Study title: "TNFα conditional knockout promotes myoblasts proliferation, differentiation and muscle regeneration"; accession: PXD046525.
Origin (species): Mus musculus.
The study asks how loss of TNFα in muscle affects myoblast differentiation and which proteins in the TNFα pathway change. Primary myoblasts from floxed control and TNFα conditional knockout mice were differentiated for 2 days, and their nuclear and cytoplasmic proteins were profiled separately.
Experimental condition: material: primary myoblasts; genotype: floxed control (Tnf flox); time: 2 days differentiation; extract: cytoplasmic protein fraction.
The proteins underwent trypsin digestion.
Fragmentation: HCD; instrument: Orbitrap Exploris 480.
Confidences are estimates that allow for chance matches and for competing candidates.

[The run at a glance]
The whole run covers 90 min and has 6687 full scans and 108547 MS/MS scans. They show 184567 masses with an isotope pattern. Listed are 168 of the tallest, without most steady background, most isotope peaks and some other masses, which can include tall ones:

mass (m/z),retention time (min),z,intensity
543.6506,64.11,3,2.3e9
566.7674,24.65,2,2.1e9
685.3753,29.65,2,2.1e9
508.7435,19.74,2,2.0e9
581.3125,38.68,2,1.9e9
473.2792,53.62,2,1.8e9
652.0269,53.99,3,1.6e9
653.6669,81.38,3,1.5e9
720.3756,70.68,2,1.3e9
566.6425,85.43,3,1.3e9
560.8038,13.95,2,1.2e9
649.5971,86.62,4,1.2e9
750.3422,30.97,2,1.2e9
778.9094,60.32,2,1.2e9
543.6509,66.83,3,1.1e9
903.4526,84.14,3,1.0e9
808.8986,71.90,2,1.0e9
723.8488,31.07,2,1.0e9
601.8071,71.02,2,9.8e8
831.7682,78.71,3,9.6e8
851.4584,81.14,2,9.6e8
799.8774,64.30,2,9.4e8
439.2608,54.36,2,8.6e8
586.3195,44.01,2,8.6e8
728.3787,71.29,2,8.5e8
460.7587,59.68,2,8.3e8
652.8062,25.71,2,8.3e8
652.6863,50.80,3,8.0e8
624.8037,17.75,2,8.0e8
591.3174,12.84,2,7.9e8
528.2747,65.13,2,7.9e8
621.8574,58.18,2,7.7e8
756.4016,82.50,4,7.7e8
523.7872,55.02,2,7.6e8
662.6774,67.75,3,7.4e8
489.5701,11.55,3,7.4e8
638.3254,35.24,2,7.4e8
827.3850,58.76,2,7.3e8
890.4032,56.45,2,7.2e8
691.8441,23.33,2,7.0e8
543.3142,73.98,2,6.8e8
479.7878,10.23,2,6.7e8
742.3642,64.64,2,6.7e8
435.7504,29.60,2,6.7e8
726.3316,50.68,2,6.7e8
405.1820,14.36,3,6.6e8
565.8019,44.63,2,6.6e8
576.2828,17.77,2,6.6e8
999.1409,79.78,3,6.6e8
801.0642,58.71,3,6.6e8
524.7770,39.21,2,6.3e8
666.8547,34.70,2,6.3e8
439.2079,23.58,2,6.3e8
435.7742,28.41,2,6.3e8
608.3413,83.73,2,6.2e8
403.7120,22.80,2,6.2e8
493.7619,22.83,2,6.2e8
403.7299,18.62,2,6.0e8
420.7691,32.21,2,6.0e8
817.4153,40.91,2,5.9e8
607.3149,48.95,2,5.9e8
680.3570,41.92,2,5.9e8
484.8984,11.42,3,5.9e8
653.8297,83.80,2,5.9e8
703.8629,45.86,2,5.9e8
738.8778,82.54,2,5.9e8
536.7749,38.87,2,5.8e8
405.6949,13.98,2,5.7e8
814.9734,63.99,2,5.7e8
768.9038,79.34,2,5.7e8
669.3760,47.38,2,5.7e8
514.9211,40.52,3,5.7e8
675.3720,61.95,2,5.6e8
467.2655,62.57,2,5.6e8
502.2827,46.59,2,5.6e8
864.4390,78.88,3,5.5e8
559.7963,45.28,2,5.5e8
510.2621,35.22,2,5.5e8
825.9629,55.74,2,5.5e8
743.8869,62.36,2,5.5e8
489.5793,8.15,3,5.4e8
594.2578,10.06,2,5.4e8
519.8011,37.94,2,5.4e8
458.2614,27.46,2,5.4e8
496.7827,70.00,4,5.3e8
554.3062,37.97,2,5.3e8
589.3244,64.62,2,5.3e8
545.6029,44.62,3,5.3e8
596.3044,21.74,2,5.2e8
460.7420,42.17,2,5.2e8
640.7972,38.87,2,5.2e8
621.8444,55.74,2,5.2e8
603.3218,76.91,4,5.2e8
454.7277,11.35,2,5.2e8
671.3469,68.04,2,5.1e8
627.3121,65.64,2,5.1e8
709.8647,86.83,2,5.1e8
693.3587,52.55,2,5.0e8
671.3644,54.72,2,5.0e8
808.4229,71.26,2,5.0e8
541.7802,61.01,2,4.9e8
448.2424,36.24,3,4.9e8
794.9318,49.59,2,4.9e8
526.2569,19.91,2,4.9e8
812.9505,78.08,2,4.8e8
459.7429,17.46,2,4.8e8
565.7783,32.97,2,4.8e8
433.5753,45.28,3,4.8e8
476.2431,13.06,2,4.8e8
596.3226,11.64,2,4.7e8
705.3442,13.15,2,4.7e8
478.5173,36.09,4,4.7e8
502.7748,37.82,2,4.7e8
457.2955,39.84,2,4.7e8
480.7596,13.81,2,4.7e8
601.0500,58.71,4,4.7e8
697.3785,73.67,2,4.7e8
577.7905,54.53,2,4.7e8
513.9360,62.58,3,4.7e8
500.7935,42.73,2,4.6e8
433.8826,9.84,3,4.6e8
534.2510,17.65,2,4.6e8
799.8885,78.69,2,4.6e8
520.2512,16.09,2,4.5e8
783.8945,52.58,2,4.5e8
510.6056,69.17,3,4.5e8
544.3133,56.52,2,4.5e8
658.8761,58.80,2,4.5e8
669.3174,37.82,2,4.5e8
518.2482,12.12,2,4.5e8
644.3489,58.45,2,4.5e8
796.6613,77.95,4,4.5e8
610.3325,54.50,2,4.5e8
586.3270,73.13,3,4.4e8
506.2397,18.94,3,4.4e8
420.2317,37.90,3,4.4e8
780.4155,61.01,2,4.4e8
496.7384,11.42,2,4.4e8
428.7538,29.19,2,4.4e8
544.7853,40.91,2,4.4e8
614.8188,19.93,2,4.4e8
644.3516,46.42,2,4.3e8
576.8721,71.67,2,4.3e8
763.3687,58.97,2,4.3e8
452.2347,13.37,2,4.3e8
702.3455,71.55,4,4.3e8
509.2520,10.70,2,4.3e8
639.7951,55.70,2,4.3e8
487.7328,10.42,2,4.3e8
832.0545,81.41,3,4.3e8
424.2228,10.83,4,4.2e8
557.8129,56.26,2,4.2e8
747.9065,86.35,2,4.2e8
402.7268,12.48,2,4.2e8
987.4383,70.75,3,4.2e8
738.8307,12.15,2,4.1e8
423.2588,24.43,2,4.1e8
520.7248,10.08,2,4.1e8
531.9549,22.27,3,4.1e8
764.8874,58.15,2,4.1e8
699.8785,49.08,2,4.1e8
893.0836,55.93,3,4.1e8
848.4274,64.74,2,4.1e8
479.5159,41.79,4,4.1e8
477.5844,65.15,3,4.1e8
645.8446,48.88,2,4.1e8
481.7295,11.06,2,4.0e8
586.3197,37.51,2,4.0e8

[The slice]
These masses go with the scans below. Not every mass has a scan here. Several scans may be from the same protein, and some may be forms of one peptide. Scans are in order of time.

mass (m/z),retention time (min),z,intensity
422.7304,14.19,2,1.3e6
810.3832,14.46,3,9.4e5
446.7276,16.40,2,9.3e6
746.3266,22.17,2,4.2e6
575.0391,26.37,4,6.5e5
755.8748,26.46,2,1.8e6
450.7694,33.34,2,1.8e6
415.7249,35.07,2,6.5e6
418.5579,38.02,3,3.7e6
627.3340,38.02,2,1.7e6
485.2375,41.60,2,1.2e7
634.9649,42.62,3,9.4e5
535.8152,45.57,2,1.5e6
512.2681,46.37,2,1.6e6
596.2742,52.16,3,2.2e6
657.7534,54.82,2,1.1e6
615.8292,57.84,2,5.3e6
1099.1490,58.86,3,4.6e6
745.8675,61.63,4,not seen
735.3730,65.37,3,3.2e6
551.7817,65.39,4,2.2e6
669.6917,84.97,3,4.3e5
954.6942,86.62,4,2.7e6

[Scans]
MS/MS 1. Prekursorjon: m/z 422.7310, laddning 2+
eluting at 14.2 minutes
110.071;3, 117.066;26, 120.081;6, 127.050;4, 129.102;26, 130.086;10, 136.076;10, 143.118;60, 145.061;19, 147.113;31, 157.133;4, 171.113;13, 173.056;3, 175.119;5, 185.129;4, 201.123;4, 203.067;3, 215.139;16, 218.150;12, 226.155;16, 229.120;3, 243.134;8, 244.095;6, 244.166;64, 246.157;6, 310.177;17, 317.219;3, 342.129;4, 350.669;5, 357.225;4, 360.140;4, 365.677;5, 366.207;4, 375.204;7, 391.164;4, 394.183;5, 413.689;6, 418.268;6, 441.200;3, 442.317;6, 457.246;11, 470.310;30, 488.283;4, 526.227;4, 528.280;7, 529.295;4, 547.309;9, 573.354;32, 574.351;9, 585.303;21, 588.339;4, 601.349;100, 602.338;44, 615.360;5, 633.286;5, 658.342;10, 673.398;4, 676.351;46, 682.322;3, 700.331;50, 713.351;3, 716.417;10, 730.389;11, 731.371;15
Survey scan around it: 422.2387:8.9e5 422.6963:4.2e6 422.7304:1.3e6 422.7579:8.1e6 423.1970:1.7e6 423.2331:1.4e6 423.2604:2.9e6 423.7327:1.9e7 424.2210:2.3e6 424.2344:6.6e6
Ranking: {"LENLEAR": 0.90}
Peaks accounted for: 602.338 y(5); 585.303 y(5)-17; 215.139 a(2); 731.371 y(6); 243.134 b(2); 375.204 y(3); 246.157 y(2); 175.119 y(1); 488.283 y(4); 713.351 y(6)-18

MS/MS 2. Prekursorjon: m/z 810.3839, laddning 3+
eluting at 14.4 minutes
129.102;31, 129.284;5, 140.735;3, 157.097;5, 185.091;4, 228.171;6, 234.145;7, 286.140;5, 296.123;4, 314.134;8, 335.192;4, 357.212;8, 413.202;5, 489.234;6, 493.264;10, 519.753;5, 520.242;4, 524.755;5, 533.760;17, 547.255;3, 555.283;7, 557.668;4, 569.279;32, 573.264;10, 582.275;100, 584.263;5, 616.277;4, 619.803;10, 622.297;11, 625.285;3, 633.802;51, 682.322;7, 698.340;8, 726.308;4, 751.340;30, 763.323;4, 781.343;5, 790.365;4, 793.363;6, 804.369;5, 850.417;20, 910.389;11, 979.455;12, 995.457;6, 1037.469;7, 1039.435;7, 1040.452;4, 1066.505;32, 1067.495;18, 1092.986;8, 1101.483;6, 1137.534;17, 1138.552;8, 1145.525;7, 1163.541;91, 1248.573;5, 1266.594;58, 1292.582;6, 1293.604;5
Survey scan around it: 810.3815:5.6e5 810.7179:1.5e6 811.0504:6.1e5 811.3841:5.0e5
Ranking: {"VKEPSHDTTAAEPSEVEESATSK": 0.99}
Peaks accounted for: 582.275 y(11)^2; 1163.541 y(11); 1266.594 b(12); 633.802 b(12)^2; 569.279 b(11)^2; 1066.505 b(10); 129.102 y(1)-18; 751.340 y(7); 850.417 y(8); 533.760 b(10)^2; 979.455 y(9); 622.297 y(6); 493.264 y(5); 573.264 y(11)-18^2; 1092.986 y(21)-17^2; 357.212 b(3); 314.134 int(EPS); 234.145 y(2); 682.322 b(13)^2; 1145.525 y(11)-18; 1101.483 y(21)^2; 228.171 b(2); 489.234 b(9)-18^2; 1292.582 y(12); 413.202 int(PSEV); 1248.573 b(12)-18; 524.755 b(10)-18^2; 804.369 p-18^3; 157.097 int(PS-28); 790.365 b(15)^2; 296.123 int(EPS-18); 335.192 y(3); 185.091 int(PS); 625.285 b(12)-17^2

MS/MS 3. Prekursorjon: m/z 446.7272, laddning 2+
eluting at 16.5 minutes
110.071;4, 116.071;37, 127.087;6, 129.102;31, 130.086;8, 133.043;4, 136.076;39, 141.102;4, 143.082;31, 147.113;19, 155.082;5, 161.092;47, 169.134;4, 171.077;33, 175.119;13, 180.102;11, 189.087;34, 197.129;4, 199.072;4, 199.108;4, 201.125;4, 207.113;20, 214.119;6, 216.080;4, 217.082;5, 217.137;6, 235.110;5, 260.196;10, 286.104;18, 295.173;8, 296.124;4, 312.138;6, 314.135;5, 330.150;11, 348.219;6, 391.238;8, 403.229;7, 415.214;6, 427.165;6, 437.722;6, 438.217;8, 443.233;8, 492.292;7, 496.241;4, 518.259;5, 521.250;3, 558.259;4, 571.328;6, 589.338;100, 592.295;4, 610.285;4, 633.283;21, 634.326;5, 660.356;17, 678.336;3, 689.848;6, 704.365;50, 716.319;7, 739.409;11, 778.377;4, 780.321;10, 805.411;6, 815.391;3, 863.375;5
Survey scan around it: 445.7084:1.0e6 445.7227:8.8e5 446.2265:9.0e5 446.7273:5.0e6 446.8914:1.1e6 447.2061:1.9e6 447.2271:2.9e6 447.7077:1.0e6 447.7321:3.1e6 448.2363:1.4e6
Ranking: {"STDPTMIK": 0.99}
Peaks accounted for: 589.338 y(5); 704.365 y(6); 161.092 a(2); 189.087 b(2); 171.077 b(2)-18; 129.102 y(1)-18; 147.113 y(1); 286.104 b(3)-18; 330.150 int(PTM); 260.196 y(2); 295.173 y(5)^2; 443.233 int(PTMI); 391.238 y(3); 438.217 p-17^2; 130.086 y(1)-17; 492.292 y(4); 805.411 y(7); 437.722 p-18^2; 312.138 int(PTM-18); 571.328 y(5)-18; 314.135 int(TDP); 217.082 int(TD); 199.108 int(PT); 296.124 int(TDP-18); 199.072 int(TD-18)

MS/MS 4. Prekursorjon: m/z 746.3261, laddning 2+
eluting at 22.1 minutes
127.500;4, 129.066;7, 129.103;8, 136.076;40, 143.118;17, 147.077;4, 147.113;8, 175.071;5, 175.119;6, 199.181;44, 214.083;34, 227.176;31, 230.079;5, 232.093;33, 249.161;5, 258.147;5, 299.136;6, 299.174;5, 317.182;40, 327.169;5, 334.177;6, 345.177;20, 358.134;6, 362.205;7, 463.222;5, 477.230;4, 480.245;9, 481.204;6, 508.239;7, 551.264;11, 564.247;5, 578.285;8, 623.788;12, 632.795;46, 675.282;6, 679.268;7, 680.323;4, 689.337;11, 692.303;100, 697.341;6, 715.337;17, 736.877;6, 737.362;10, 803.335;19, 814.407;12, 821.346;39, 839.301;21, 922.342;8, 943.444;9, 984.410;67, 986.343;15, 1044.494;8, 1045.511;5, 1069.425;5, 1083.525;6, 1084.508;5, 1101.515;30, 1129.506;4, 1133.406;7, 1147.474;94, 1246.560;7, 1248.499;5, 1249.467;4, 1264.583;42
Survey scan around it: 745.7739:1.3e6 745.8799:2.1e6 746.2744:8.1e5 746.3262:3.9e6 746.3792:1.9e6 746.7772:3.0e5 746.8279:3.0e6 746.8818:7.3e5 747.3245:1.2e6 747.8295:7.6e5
Ranking: {"SSGIYYEPNC[Carbamidomethyl]SSK": 0.99}
Peaks accounted for: 692.303 y(6); 1147.474 y(9); 984.410 y(8); 317.182 a(4); 136.076 immonium Y; 821.346 y(7); 214.083 b(3)-18; 232.093 b(3); 345.177 b(4); 803.335 y(7)-18; 480.245 a(5); 147.113 y(1); 129.103 y(1)-18; 508.239 b(5); 675.282 y(6)-17; 481.204 y(4); 334.177 int(GIY); 175.071 b(2); 258.147 int(SGI); 327.169 b(4)-18; 147.077 a(2)

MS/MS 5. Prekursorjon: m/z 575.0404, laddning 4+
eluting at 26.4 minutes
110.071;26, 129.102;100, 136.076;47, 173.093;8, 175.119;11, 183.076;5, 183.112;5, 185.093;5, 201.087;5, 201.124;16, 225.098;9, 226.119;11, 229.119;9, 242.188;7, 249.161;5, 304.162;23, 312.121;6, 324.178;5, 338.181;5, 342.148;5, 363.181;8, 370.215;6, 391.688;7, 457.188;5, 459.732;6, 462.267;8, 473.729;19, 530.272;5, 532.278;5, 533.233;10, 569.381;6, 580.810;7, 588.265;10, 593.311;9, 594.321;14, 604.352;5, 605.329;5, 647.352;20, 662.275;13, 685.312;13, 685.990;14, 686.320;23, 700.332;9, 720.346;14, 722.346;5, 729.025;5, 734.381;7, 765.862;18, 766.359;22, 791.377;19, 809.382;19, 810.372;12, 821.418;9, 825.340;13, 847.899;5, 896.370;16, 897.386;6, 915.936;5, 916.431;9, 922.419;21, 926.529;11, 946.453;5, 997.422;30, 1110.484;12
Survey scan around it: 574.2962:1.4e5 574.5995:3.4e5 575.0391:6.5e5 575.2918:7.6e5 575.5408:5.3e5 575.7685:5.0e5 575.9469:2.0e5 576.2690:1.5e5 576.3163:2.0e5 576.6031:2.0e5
Ranking: {"IKPQHYPSVHITAYENDER": 0.99}
Peaks accounted for: 136.076 immonium Y; 997.422 y(8); 110.071 immonium H; 686.320 y(17)^3 isotope; 304.162 y(2); 766.359 y(13)^2 isotope; 765.862 y(13)^2; 896.370 y(7); 685.990 y(17)^3; 594.321 b(10)^2; 825.340 y(6); 662.275 y(5); 175.119 y(1); 533.233 y(4); 916.431 y(15)^2 isotope; 363.181 int(PQH); 242.188 b(2); 604.352 b(5); 915.936 y(15)^2

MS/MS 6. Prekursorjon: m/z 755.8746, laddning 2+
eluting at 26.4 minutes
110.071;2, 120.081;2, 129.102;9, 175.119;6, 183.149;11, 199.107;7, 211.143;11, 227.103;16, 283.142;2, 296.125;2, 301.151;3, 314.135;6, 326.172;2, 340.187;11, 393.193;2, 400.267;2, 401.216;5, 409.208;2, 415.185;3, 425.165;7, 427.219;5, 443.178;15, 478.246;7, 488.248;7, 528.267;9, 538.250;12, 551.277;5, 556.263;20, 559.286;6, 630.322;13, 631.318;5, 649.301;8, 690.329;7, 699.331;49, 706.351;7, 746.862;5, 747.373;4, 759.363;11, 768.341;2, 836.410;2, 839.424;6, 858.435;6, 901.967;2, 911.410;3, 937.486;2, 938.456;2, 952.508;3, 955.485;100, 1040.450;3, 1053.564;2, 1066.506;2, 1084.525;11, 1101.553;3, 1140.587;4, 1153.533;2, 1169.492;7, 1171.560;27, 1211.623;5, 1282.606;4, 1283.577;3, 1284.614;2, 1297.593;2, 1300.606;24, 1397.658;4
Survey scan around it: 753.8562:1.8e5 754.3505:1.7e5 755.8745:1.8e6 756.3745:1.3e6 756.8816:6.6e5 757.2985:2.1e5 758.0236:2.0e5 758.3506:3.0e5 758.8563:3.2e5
Ranking: {"LPESEPVEAASPER": 0.99}
Peaks accounted for: 955.485 y(9); 699.331 y(13)^2; 1171.560 y(11); 1300.606 y(12); 556.263 b(5); 227.103 int(PE); 443.178 int(PESE); 630.322 y(6); 538.250 b(5)-18; 759.363 y(7); 211.143 b(2); 340.187 b(3); 183.149 a(2); 1084.525 y(10); 528.267 a(5); 690.329 y(13)-18^2; 488.248 y(4); 478.246 y(9)^2; 199.107 int(PE-28); 559.286 y(5); 175.119 y(1); 858.435 y(8); 314.135 int(PES); 401.216 y(3); 746.862 p-18^2; 427.219 b(4); 1397.658 y(13); 1283.577 y(12)-17; 409.208 b(4)-18; 326.172 int(EPV); 938.456 y(9)-17; 296.125 int(PES-18)

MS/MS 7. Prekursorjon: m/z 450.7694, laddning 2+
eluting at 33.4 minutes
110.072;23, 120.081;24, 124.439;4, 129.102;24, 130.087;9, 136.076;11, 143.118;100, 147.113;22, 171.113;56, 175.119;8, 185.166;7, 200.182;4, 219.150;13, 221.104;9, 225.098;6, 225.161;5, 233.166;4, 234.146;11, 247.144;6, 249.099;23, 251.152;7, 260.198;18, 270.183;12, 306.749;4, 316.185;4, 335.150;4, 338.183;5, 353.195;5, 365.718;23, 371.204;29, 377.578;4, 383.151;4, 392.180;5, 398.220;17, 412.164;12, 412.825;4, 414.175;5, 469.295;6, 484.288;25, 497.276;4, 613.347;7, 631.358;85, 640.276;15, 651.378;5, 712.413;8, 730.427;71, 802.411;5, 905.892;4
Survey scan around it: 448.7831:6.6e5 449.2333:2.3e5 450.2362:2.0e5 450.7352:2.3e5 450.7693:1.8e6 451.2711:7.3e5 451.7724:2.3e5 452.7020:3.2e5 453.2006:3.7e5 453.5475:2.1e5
Ranking: {"GLVFLHSK": 0.99}
Peaks accounted for: 143.118 a(2); 631.358 y(5); 730.427 y(6); 171.113 b(2); 371.204 y(3); 484.288 y(4); 129.102 y(1)-18; 120.081 immonium F; 110.072 immonium H; 365.718 y(6)^2; 147.113 y(1); 398.220 int(FLH); 219.150 int(VF-28); 270.183 b(3); 234.146 y(2); 130.087 y(1)-17; 712.413 y(6)-18; 251.152 int(LH); 613.347 y(5)-18; 225.098 int(HS); 247.144 int(VF); 353.195 y(3)-18; 338.183 int(LHS); 316.185 y(5)^2

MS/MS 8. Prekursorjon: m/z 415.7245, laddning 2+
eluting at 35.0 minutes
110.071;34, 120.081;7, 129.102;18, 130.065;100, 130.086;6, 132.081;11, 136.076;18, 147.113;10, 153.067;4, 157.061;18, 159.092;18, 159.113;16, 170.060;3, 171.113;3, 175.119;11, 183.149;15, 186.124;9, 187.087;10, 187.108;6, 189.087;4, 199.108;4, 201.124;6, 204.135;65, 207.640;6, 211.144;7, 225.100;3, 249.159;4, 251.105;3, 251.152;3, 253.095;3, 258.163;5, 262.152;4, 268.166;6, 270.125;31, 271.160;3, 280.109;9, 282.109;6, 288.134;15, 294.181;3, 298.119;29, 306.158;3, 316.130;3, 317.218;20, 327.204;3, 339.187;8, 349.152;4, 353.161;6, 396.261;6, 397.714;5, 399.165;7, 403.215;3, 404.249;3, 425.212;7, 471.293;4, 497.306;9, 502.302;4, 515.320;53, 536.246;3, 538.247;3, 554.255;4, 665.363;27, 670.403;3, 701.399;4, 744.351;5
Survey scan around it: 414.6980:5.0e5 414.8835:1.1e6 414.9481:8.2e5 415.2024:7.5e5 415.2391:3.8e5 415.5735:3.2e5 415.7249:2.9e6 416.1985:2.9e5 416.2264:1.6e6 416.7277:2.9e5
Ranking: {"EWTPLGK": 0.99}
Peaks accounted for: 204.135 y(2); 515.320 y(5); 298.119 b(2)-18; 317.218 y(3); 159.092 immonium W; 129.102 y(1)-18; 288.134 a(2); 147.113 y(1); 497.306 y(5)-18; 186.124 y(2)-18; 399.165 b(3)-18; 130.086 y(1)-17; 187.108 y(2)-17; 268.166 int(PLG); 396.261 y(4)-18; 207.640 y(4)^2; 258.163 y(5)^2; 701.399 y(6); 249.159 y(5)-18^2; 316.130 b(2)

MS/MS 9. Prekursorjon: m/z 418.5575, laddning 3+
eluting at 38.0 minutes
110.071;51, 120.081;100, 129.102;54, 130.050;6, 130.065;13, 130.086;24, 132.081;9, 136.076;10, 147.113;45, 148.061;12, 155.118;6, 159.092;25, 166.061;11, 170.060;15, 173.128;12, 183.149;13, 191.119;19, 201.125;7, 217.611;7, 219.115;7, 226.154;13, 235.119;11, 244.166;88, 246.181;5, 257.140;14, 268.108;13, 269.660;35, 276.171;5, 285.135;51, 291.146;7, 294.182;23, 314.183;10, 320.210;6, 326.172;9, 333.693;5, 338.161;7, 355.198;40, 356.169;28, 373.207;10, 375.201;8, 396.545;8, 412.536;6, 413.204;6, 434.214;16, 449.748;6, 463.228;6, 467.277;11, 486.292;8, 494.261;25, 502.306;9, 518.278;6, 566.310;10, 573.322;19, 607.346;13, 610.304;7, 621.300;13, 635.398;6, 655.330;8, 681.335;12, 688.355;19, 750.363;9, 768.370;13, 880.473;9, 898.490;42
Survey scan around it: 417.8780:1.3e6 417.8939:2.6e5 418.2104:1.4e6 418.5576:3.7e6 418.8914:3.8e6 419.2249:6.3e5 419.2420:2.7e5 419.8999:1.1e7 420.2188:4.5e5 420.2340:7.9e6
Ranking: {"AFHPIDSLEPK": 0.99}
Peaks accounted for: 120.081 immonium F; 244.166 y(2); 129.102 y(1)-18; 110.071 immonium H; 285.135 int(FH); 147.113 y(1); 898.490 y(8); 355.198 y(3)-18; 356.169 b(3); 130.086 y(1)-17; 688.355 y(6); 573.322 y(5); 191.119 a(2); 257.140 int(FH-28); 768.370 b(7); 226.154 y(2)-18; 173.128 int(SL-28); 681.335 b(6); 235.119 int(HP); 373.207 y(3); 566.310 b(5); 326.172 int(PID); 750.363 b(7)-18; 880.473 y(8)-18; 655.330 int(PIDSLE); 486.292 y(4); 201.125 int(SL); 338.161 b(3)-18; 219.115 b(2); 518.278 y(9)^2; 463.228 int(HPID); 413.204 int(PIDS); 449.748 y(8)^2

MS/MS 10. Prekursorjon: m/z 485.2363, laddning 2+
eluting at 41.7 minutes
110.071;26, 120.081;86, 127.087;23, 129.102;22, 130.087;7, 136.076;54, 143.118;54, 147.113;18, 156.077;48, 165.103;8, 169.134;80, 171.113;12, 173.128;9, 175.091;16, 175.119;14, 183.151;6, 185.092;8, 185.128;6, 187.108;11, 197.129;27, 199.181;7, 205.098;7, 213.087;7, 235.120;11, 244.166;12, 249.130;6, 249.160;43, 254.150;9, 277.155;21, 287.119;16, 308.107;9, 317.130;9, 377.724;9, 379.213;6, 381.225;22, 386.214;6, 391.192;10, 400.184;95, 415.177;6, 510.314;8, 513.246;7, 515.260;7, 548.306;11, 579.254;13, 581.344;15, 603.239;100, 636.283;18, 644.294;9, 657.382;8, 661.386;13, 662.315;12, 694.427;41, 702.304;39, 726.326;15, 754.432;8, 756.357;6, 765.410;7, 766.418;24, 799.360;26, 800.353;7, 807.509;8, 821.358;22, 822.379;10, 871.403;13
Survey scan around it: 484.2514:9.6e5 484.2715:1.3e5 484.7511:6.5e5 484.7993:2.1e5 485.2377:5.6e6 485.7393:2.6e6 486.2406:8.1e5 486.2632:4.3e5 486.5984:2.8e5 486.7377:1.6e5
Ranking: {"GLPVGMQMH": 0.99}
Peaks accounted for: 603.239 y(5); 400.184 y(7)^2; 143.118 a(2); 156.077 y(1); 702.304 y(6); 110.071 immonium H; 799.360 y(7); 287.119 y(2); 171.113 b(2); 317.130 int(GMQ); 254.150 int(PVG); 644.294 int(PVGMQM); 513.246 int(PVGMQ); 415.177 y(3)

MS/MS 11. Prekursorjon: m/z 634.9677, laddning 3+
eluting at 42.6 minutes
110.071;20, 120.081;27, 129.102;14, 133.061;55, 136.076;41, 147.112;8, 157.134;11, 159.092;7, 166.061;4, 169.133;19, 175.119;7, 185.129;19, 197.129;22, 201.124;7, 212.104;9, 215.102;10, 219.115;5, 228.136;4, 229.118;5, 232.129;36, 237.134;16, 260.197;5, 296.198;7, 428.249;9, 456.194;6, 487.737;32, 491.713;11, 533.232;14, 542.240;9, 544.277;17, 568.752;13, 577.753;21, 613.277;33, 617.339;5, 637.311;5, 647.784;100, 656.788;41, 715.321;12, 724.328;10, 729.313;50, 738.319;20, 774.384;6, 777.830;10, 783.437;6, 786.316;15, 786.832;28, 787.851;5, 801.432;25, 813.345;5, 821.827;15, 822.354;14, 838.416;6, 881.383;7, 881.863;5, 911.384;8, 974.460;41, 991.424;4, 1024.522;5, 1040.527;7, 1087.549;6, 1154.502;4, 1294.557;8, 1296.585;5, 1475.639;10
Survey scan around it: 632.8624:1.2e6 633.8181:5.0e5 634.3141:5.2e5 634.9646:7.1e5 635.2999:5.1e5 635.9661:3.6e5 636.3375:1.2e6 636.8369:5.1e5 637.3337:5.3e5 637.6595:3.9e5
Ranking: {"DRDNHCGLATAASYPVVN": 0.99}
Peaks accounted for: 647.784 b(13)-18^2; 133.061 y(1); 729.313 b(14)-18^2; 136.076 immonium Y; 656.788 b(13)^2; 232.129 y(2); 613.277 b(12)^2; 197.129 int(PV); 577.753 b(11)^2; 110.071 immonium H; 738.319 b(14)^2; 169.133 int(PV-28); 185.129 int(LA); 533.232 b(10)-18^2; 568.752 b(11)-18^2; 157.134 int(LA-28); 491.713 b(9)^2; 1475.639 b(14); 777.830 b(15)-18^2; 215.102 y(2)-17; 428.249 y(4); 542.240 b(10)^2; 1294.557 b(13)-18; 911.384 b(8); 296.198 int(PVV); 456.194 b(8)^2; 1154.502 b(11)

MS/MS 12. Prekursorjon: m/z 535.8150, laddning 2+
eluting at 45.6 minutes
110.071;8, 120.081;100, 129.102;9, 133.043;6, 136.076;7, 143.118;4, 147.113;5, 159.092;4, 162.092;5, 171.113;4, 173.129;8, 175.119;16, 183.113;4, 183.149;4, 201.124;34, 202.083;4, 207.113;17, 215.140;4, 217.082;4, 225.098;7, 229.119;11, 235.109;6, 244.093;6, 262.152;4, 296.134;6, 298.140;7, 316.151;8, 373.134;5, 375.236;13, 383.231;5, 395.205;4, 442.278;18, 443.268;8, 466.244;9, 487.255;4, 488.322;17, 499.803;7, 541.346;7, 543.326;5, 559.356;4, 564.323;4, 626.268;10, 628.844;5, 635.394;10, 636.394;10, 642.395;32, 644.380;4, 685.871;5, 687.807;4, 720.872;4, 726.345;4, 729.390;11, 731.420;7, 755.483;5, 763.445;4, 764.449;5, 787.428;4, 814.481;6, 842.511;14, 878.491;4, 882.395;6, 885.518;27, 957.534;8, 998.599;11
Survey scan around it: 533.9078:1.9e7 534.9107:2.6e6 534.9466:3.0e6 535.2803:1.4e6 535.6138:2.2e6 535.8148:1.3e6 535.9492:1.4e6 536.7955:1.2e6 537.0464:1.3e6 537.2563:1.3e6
Ranking: {"LDSITVPVAR": 0.99}
Peaks accounted for: 201.124 a(2); 642.395 y(6); 442.278 y(4); 175.119 y(1); 842.511 y(8); 229.119 b(2); 316.151 b(3); 957.534 y(9); 298.140 b(3)-18; 541.346 y(5); 755.483 y(7); 878.491 b(9)-18

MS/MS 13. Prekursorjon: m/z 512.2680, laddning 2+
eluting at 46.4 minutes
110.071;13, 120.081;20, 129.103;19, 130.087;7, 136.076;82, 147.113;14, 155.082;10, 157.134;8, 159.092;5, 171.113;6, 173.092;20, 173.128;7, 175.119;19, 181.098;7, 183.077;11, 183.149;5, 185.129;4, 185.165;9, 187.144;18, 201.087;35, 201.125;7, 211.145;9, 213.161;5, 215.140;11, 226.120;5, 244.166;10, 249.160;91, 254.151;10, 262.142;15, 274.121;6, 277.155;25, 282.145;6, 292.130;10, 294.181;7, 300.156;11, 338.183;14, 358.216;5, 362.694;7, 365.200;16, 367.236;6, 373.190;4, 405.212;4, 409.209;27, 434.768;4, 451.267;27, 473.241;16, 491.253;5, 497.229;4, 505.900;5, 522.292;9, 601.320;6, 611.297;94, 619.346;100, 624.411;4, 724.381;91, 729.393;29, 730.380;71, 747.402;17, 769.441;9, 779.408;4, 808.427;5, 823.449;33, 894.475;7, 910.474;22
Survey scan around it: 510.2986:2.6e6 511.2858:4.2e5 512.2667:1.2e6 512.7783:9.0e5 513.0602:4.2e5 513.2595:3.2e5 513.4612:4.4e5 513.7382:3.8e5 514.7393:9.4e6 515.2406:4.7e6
Ranking: {"EAVLC[Carbamidomethyl]LYR": 0.99}
Peaks accounted for: 611.297 y(4); 724.381 y(5); 136.076 immonium Y; 201.087 b(2); 823.449 y(6); 451.267 y(3); 173.092 a(2); 175.119 y(1); 338.183 y(2); 300.156 b(3); 183.077 b(2)-18; 362.694 y(5)^2; 282.145 b(3)-18; 373.190 int(VLC[Carbamidomethyl])

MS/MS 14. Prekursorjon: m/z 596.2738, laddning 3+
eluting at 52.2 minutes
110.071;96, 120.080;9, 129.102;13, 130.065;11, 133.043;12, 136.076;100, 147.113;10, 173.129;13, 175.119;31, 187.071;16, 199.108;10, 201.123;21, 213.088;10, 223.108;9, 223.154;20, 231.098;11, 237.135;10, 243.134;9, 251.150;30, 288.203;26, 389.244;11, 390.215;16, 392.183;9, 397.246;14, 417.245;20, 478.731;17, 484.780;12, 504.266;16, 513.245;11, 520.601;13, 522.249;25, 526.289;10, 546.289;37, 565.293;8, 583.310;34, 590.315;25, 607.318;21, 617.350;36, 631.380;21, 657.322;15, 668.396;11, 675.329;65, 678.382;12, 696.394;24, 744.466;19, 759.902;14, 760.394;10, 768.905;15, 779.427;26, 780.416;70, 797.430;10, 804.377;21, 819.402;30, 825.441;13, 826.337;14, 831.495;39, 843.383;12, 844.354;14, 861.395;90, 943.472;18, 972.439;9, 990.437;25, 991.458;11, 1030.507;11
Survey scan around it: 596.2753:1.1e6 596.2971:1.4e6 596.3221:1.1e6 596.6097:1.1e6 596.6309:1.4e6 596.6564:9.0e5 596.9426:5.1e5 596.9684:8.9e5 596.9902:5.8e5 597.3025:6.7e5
Ranking: {"VHSWSC[Carbamidomethyl]SYYLDLEK": 0.99}
Peaks accounted for: 136.076 immonium Y; 110.071 immonium H; 780.416 y(6); 617.350 y(5); 943.472 y(7); 504.266 y(4); 826.337 b(7)-18; 129.102 y(1)-18; 133.043 immonium C(cam); 1030.507 y(8); 237.135 b(2); 147.113 y(1); 392.183 int(YLD)
Probably co-isolated: TPVVEGLTEGEEEELR (3+), giving 175.119 y(1); 199.108 b(2); 288.203 y(2); 397.246 b(4); 417.245 y(3); 526.289 b(5); 546.289 y(4); 583.310 b(6); 675.329 y(5); 696.394 b(7); 804.377 y(6); 861.395 y(7); 990.437 y(8)

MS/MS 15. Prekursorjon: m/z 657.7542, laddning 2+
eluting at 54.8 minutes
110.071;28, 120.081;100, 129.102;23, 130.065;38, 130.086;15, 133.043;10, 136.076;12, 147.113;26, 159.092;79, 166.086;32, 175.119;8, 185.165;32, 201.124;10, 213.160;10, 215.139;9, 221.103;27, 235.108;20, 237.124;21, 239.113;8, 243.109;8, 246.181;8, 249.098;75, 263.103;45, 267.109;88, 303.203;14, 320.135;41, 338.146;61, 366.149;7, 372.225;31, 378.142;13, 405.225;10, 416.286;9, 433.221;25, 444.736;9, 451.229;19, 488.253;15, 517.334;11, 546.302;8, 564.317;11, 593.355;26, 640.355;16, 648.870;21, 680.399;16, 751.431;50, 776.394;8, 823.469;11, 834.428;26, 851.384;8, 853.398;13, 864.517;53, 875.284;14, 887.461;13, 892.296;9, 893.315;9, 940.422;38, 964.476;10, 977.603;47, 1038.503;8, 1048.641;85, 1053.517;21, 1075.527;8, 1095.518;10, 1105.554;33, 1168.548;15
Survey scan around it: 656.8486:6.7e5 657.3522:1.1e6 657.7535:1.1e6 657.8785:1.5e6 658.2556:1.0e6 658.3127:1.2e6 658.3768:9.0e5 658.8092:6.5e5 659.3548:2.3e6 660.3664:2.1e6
Ranking: {"NQGQC[Carbamidomethyl]GSC[Carbamidomethyl]WAF": 0.60, "other": 0.40}
Peaks accounted for: 120.081 immonium F; 159.092 immonium W; 166.086 y(1); 237.124 y(2); 875.284 b(8)-17; 133.043 immonium C(cam); 892.296 b(8); 243.109 b(2)

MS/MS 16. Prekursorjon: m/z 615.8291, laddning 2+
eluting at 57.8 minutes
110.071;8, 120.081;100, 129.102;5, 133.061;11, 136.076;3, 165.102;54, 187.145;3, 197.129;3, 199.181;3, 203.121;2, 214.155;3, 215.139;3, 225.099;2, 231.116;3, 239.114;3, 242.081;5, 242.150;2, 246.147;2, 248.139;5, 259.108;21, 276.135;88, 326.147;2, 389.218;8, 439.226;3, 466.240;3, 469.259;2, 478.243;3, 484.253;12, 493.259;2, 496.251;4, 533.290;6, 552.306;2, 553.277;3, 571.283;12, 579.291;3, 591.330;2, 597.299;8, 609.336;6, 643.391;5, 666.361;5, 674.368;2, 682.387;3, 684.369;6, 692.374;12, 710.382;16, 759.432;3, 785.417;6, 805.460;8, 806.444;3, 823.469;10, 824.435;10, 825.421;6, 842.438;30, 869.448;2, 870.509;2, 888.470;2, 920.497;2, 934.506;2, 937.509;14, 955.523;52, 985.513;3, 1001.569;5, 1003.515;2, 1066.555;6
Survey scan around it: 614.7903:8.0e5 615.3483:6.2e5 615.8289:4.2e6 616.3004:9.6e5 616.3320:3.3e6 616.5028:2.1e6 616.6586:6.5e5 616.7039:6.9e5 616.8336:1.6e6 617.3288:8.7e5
Ranking: {"FQLGTLSHTLN": 0.99}
Peaks accounted for: 120.081 immonium F; 276.135 b(2); 955.523 y(9); 842.438 y(8); 259.108 b(2)-17; 937.509 y(9)-18; 484.253 y(4); 571.283 y(5); 133.061 y(1); 824.435 y(8)-18; 110.071 immonium H; 389.218 b(3); 785.417 y(7); 1066.555 y(10)-17; 533.290 y(10)-18^2; 684.369 y(6); 248.139 a(2); 666.361 y(6)-18; 197.129 int(TL-18); 215.139 int(TL); 187.145 int(TL-28); 466.240 y(4)-18; 553.277 y(5)-18; 214.155 int(QL-28); 985.513 b(9); 239.114 int(HT); 493.259 b(9)^2; 246.147 y(2); 326.147 int(SHT); 225.099 int(SH); 242.150 int(QL); 469.259 y(9)-18^2

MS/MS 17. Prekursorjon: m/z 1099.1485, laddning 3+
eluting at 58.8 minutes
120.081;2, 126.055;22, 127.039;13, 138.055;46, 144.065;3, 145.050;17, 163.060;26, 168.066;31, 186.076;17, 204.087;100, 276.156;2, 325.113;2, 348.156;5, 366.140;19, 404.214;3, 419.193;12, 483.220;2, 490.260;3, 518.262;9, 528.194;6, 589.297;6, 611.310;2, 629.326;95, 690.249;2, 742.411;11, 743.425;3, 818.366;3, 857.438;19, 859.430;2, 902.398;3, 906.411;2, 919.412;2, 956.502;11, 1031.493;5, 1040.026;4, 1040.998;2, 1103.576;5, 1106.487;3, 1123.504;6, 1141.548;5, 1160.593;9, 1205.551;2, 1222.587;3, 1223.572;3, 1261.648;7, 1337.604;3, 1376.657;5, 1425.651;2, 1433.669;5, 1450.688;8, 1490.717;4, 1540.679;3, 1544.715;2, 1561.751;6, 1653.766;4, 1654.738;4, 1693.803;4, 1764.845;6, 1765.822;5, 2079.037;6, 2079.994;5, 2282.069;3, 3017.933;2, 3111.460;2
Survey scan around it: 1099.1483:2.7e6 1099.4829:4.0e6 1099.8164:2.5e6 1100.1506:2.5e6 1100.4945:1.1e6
Ranking: no reliable match

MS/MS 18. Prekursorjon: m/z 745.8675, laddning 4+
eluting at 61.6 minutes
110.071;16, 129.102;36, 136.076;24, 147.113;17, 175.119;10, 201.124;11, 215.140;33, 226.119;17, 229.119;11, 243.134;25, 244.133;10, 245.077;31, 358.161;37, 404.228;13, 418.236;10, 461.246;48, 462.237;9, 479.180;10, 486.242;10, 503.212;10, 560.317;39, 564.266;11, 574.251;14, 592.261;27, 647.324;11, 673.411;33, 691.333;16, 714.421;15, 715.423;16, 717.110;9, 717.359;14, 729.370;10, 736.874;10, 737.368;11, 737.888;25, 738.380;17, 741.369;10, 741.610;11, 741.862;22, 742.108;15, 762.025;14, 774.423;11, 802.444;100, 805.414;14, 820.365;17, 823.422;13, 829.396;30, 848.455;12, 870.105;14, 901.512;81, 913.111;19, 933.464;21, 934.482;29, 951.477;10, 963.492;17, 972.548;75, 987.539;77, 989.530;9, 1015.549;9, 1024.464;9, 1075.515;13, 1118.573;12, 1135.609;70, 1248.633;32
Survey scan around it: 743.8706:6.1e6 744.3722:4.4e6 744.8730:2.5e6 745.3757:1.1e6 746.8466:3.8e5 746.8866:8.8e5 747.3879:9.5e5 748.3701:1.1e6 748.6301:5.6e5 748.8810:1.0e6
Ranking: {"DKELLVHVEEMPEDQLDHSFQVQSK": 0.90}
Peaks accounted for: 129.102 y(1)-18; 829.396 y(14)^2; 741.862 p-17^4 isotope; 913.111 y(23)^3; 147.113 y(1); 226.119 b(2)-18; 110.071 immonium H; 742.108 p-17^4 2nd isotope; 870.105 y(22)^3; 717.359 y(24)^4 isotope; 805.414 y(7)-18; 823.422 y(7); 1075.515 y(9); 741.610 p-17^4; 418.236 b(7)^2; 741.369 p-18^4; 244.133 b(2); 717.110 y(24)^4

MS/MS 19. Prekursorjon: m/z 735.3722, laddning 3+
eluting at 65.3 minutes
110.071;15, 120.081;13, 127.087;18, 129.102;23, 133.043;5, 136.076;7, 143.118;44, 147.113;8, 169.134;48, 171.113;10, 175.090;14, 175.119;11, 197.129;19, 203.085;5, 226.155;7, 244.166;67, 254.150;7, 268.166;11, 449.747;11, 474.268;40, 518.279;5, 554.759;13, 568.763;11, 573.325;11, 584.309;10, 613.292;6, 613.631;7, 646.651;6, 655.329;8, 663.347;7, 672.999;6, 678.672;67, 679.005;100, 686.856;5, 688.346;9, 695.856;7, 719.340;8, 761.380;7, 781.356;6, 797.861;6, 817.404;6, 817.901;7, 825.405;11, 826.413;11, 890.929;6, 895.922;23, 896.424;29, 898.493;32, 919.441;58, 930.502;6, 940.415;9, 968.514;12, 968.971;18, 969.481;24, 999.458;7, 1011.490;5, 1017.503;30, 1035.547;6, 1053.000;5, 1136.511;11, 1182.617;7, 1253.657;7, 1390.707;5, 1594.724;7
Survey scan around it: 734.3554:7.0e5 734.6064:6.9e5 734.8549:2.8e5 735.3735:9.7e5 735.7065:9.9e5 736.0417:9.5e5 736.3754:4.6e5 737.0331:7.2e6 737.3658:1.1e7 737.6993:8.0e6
Against scan 9, the neutral mass is about 950.44 Da heavier. Shared peaks include that scan's y(1), y(2), y(5), y(6), y(8), y(8)^2 and y(9)^2.
Ranking: {"GLPVGMQMHAFHPIDSLEPK": 0.99}
Peaks accounted for: 679.005 y(18)^3 isotope; 678.672 y(18)^3; 244.166 y(2); 919.441 y(16)^2; 143.118 a(2); 898.493 y(8); 1017.503 y(18)^2; 969.481 y(17)^2 isotope; 129.102 y(1)-18; 968.971 y(17)^2; 110.071 immonium H; 120.081 immonium F; 268.166 b(3); 573.325 y(5); 449.747 y(8)^2; 825.405 y(14)^2; 171.113 b(2); 688.346 y(6); 147.113 y(1); 655.329 int(PIDSLE); 695.856 y(12)^2; 1253.657 y(11); 1182.617 y(10); 254.150 int(PVG); 226.155 y(2)-18; 761.380 y(13)^2; 1035.547 y(9); 890.929 y(15)^2; 686.856 y(12)-18^2; 1390.707 y(12); 518.279 y(9)^2

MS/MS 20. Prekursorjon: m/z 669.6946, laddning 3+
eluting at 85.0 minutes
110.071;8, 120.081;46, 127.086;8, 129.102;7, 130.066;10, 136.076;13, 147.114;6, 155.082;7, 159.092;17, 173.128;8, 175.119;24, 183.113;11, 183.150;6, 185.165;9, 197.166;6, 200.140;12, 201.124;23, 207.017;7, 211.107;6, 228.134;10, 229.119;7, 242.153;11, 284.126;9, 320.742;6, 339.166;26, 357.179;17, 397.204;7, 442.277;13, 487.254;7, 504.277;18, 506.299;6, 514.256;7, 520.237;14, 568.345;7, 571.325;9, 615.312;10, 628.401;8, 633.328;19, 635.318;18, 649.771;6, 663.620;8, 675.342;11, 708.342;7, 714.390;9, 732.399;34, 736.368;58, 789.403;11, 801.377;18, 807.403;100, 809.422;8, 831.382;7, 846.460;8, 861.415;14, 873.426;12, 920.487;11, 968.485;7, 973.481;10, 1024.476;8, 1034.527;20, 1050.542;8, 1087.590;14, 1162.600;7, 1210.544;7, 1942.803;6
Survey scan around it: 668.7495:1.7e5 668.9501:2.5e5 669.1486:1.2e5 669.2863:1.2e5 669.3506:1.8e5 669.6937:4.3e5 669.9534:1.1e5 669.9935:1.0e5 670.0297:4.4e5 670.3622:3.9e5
Ranking: {"EVQYIVLQNIATMSIER": 0.99}
Peaks accounted for: 807.403 y(7); 736.368 y(6); 732.399 b(6); 339.166 b(3)-18; 175.119 y(1); 201.124 a(2); 1034.527 y(9); 633.328 b(5); 504.277 y(4); 635.318 y(5); 357.179 b(3); 520.237 b(4); 1087.590 b(9); 136.076 immonium Y; 200.140 int(VQ-28); 920.487 y(8); 242.153 int(LQ); 789.403 y(7)-18; 615.312 b(5)-18; 228.134 int(VQ); 714.390 b(6)-18; 1162.600 y(10); 487.254 y(4)-17; 229.119 b(2); 211.107 b(2)-18

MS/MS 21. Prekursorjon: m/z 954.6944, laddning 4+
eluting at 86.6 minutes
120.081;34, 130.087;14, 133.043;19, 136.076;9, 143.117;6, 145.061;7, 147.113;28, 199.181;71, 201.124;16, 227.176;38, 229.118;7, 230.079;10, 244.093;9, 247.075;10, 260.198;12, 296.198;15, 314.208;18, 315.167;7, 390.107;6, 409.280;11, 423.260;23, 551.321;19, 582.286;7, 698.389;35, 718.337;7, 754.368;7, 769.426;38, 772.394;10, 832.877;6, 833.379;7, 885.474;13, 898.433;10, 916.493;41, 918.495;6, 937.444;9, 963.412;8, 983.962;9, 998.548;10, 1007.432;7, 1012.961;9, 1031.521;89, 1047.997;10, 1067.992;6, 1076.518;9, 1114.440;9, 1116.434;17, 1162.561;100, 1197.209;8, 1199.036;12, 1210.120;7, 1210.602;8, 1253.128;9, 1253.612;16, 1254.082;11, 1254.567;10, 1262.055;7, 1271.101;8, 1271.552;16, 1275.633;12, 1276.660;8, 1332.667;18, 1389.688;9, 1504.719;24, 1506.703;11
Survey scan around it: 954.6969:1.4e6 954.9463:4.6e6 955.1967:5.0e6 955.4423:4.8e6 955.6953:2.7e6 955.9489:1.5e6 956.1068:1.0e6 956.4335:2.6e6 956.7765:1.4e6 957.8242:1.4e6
Ranking: {"LISLSEQNLVDC[Carbamidomethyl]SHAQGNQGC[Carbamidomethyl]N[Deamidated]GGLMDFAFQYIK": 0.98}
Peaks accounted for: 1162.561 y(9); 1031.521 y(8); 199.181 a(2); 916.493 y(7); 769.426 y(6); 227.176 b(2); 698.389 y(5); 120.081 immonium F; 147.113 y(1); 1504.719 y(13); 423.260 y(3); 133.043 immonium C(cam); 551.321 y(4); 1332.667 y(11); 314.208 b(3); 201.124 int(IS); 296.198 b(3)-18; 130.087 y(1)-17; 885.474 b(8); 260.198 y(2); 409.280 b(4)-18; 898.433 b(16)^2; 247.075 int(MD); 998.548 b(9); 1047.997 b(19)^2; 230.079 int(N[Deamidated]GG); 983.962 b(18)^2; 136.076 immonium Y; 1076.518 b(20)^2; 1389.688 y(12); 1197.209 y(32)^3; 833.379 y(14)^2 isotope; 1262.055 b(24)-18^2; 1067.992 b(20)-17^2; 832.877 y(14)^2; 390.107 int(GC[Carbamidomethyl]N[Deamidated]G)

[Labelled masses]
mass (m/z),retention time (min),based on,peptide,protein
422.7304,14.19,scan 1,LENLEAR,"Predicted gene, 55359 (A0A2I3BQS8)"
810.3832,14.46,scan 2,VKEPSHDTTAAEPSEVEESATSK,Usp28
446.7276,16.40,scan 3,STDPTMIK,Ap3b1
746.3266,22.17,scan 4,SSGIYYEPNC[Carbamidomethyl]SSK,Ctsl
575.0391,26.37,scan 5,IKPQHYPSVHITAYENDER,Prepl
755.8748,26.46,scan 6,LPESEPVEAASPER,Yrdc
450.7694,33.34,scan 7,GLVFLHSK,"Predicted gene, 55359 (A0A2I3BQS8)"
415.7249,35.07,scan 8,EWTPLGK,Ap3b1
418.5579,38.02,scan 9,AFHPIDSLEPK,Ap3b1
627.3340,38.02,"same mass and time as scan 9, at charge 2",AFHPIDSLEPK,Ap3b1
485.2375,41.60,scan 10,GLPVGMQMH,Ap3b1
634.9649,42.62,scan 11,DRDNHCGLATAASYPVVN,Ctsl
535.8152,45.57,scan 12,LDSITVPVAR,Ap3b1
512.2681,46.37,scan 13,EAVLC[Carbamidomethyl]LYR,"Predicted gene, 55359 (A0A2I3BQS8)"
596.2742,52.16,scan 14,VHSWSC[Carbamidomethyl]SYYLDLEK,Snap47
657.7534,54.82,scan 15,NQGQC[Carbamidomethyl]GSC[Carbamidomethyl]WAF (uncertain),"Ctsl (or a close relative), if the peptide is right"
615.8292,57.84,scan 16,FQLGTLSHTLN,Ap3b1
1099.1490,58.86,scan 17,no label,-
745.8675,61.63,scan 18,DKELLVHVEEMPEDQLDHSFQVQSK,Gbp7
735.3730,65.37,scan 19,GLPVGMQMHAFHPIDSLEPK,Ap3b1
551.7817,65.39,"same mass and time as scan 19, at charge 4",GLPVGMQMHAFHPIDSLEPK,Ap3b1
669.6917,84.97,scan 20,EVQYIVLQNIATMSIER,Ap3b1
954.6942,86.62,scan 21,LISLSEQNLVDC[Carbamidomethyl]SHAQGNQGC[Carbamidomethyl]N[Deamidated]GGLMDFAFQYIK,Ctsl

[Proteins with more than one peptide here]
- Scans 1, 7 and 13: 3 peptides of Predicted gene, 55359 (Gm55359, A0A2I3BQS8). These scans cover residues 7-14, 45-51 and 58-65 of its 70 residues.
- Scans 3, 8, 9, 10, 12, 16, 19 and 20: 8 peptides of AP-3 complex subunit beta-1 (Ap3b1, Q9Z1T1). These scans cover residues 349-365, 380-387, 488-497, 618-628, 660-666 and 934-953 of its 1105 residues.
- Scans 4, 11 and 21: 3 peptides of Procathepsin L (Ctsl, P06797). These scans cover residues 158-191, 260-272 and 317-334 of its 334 residues. Scan 15 may belong here too.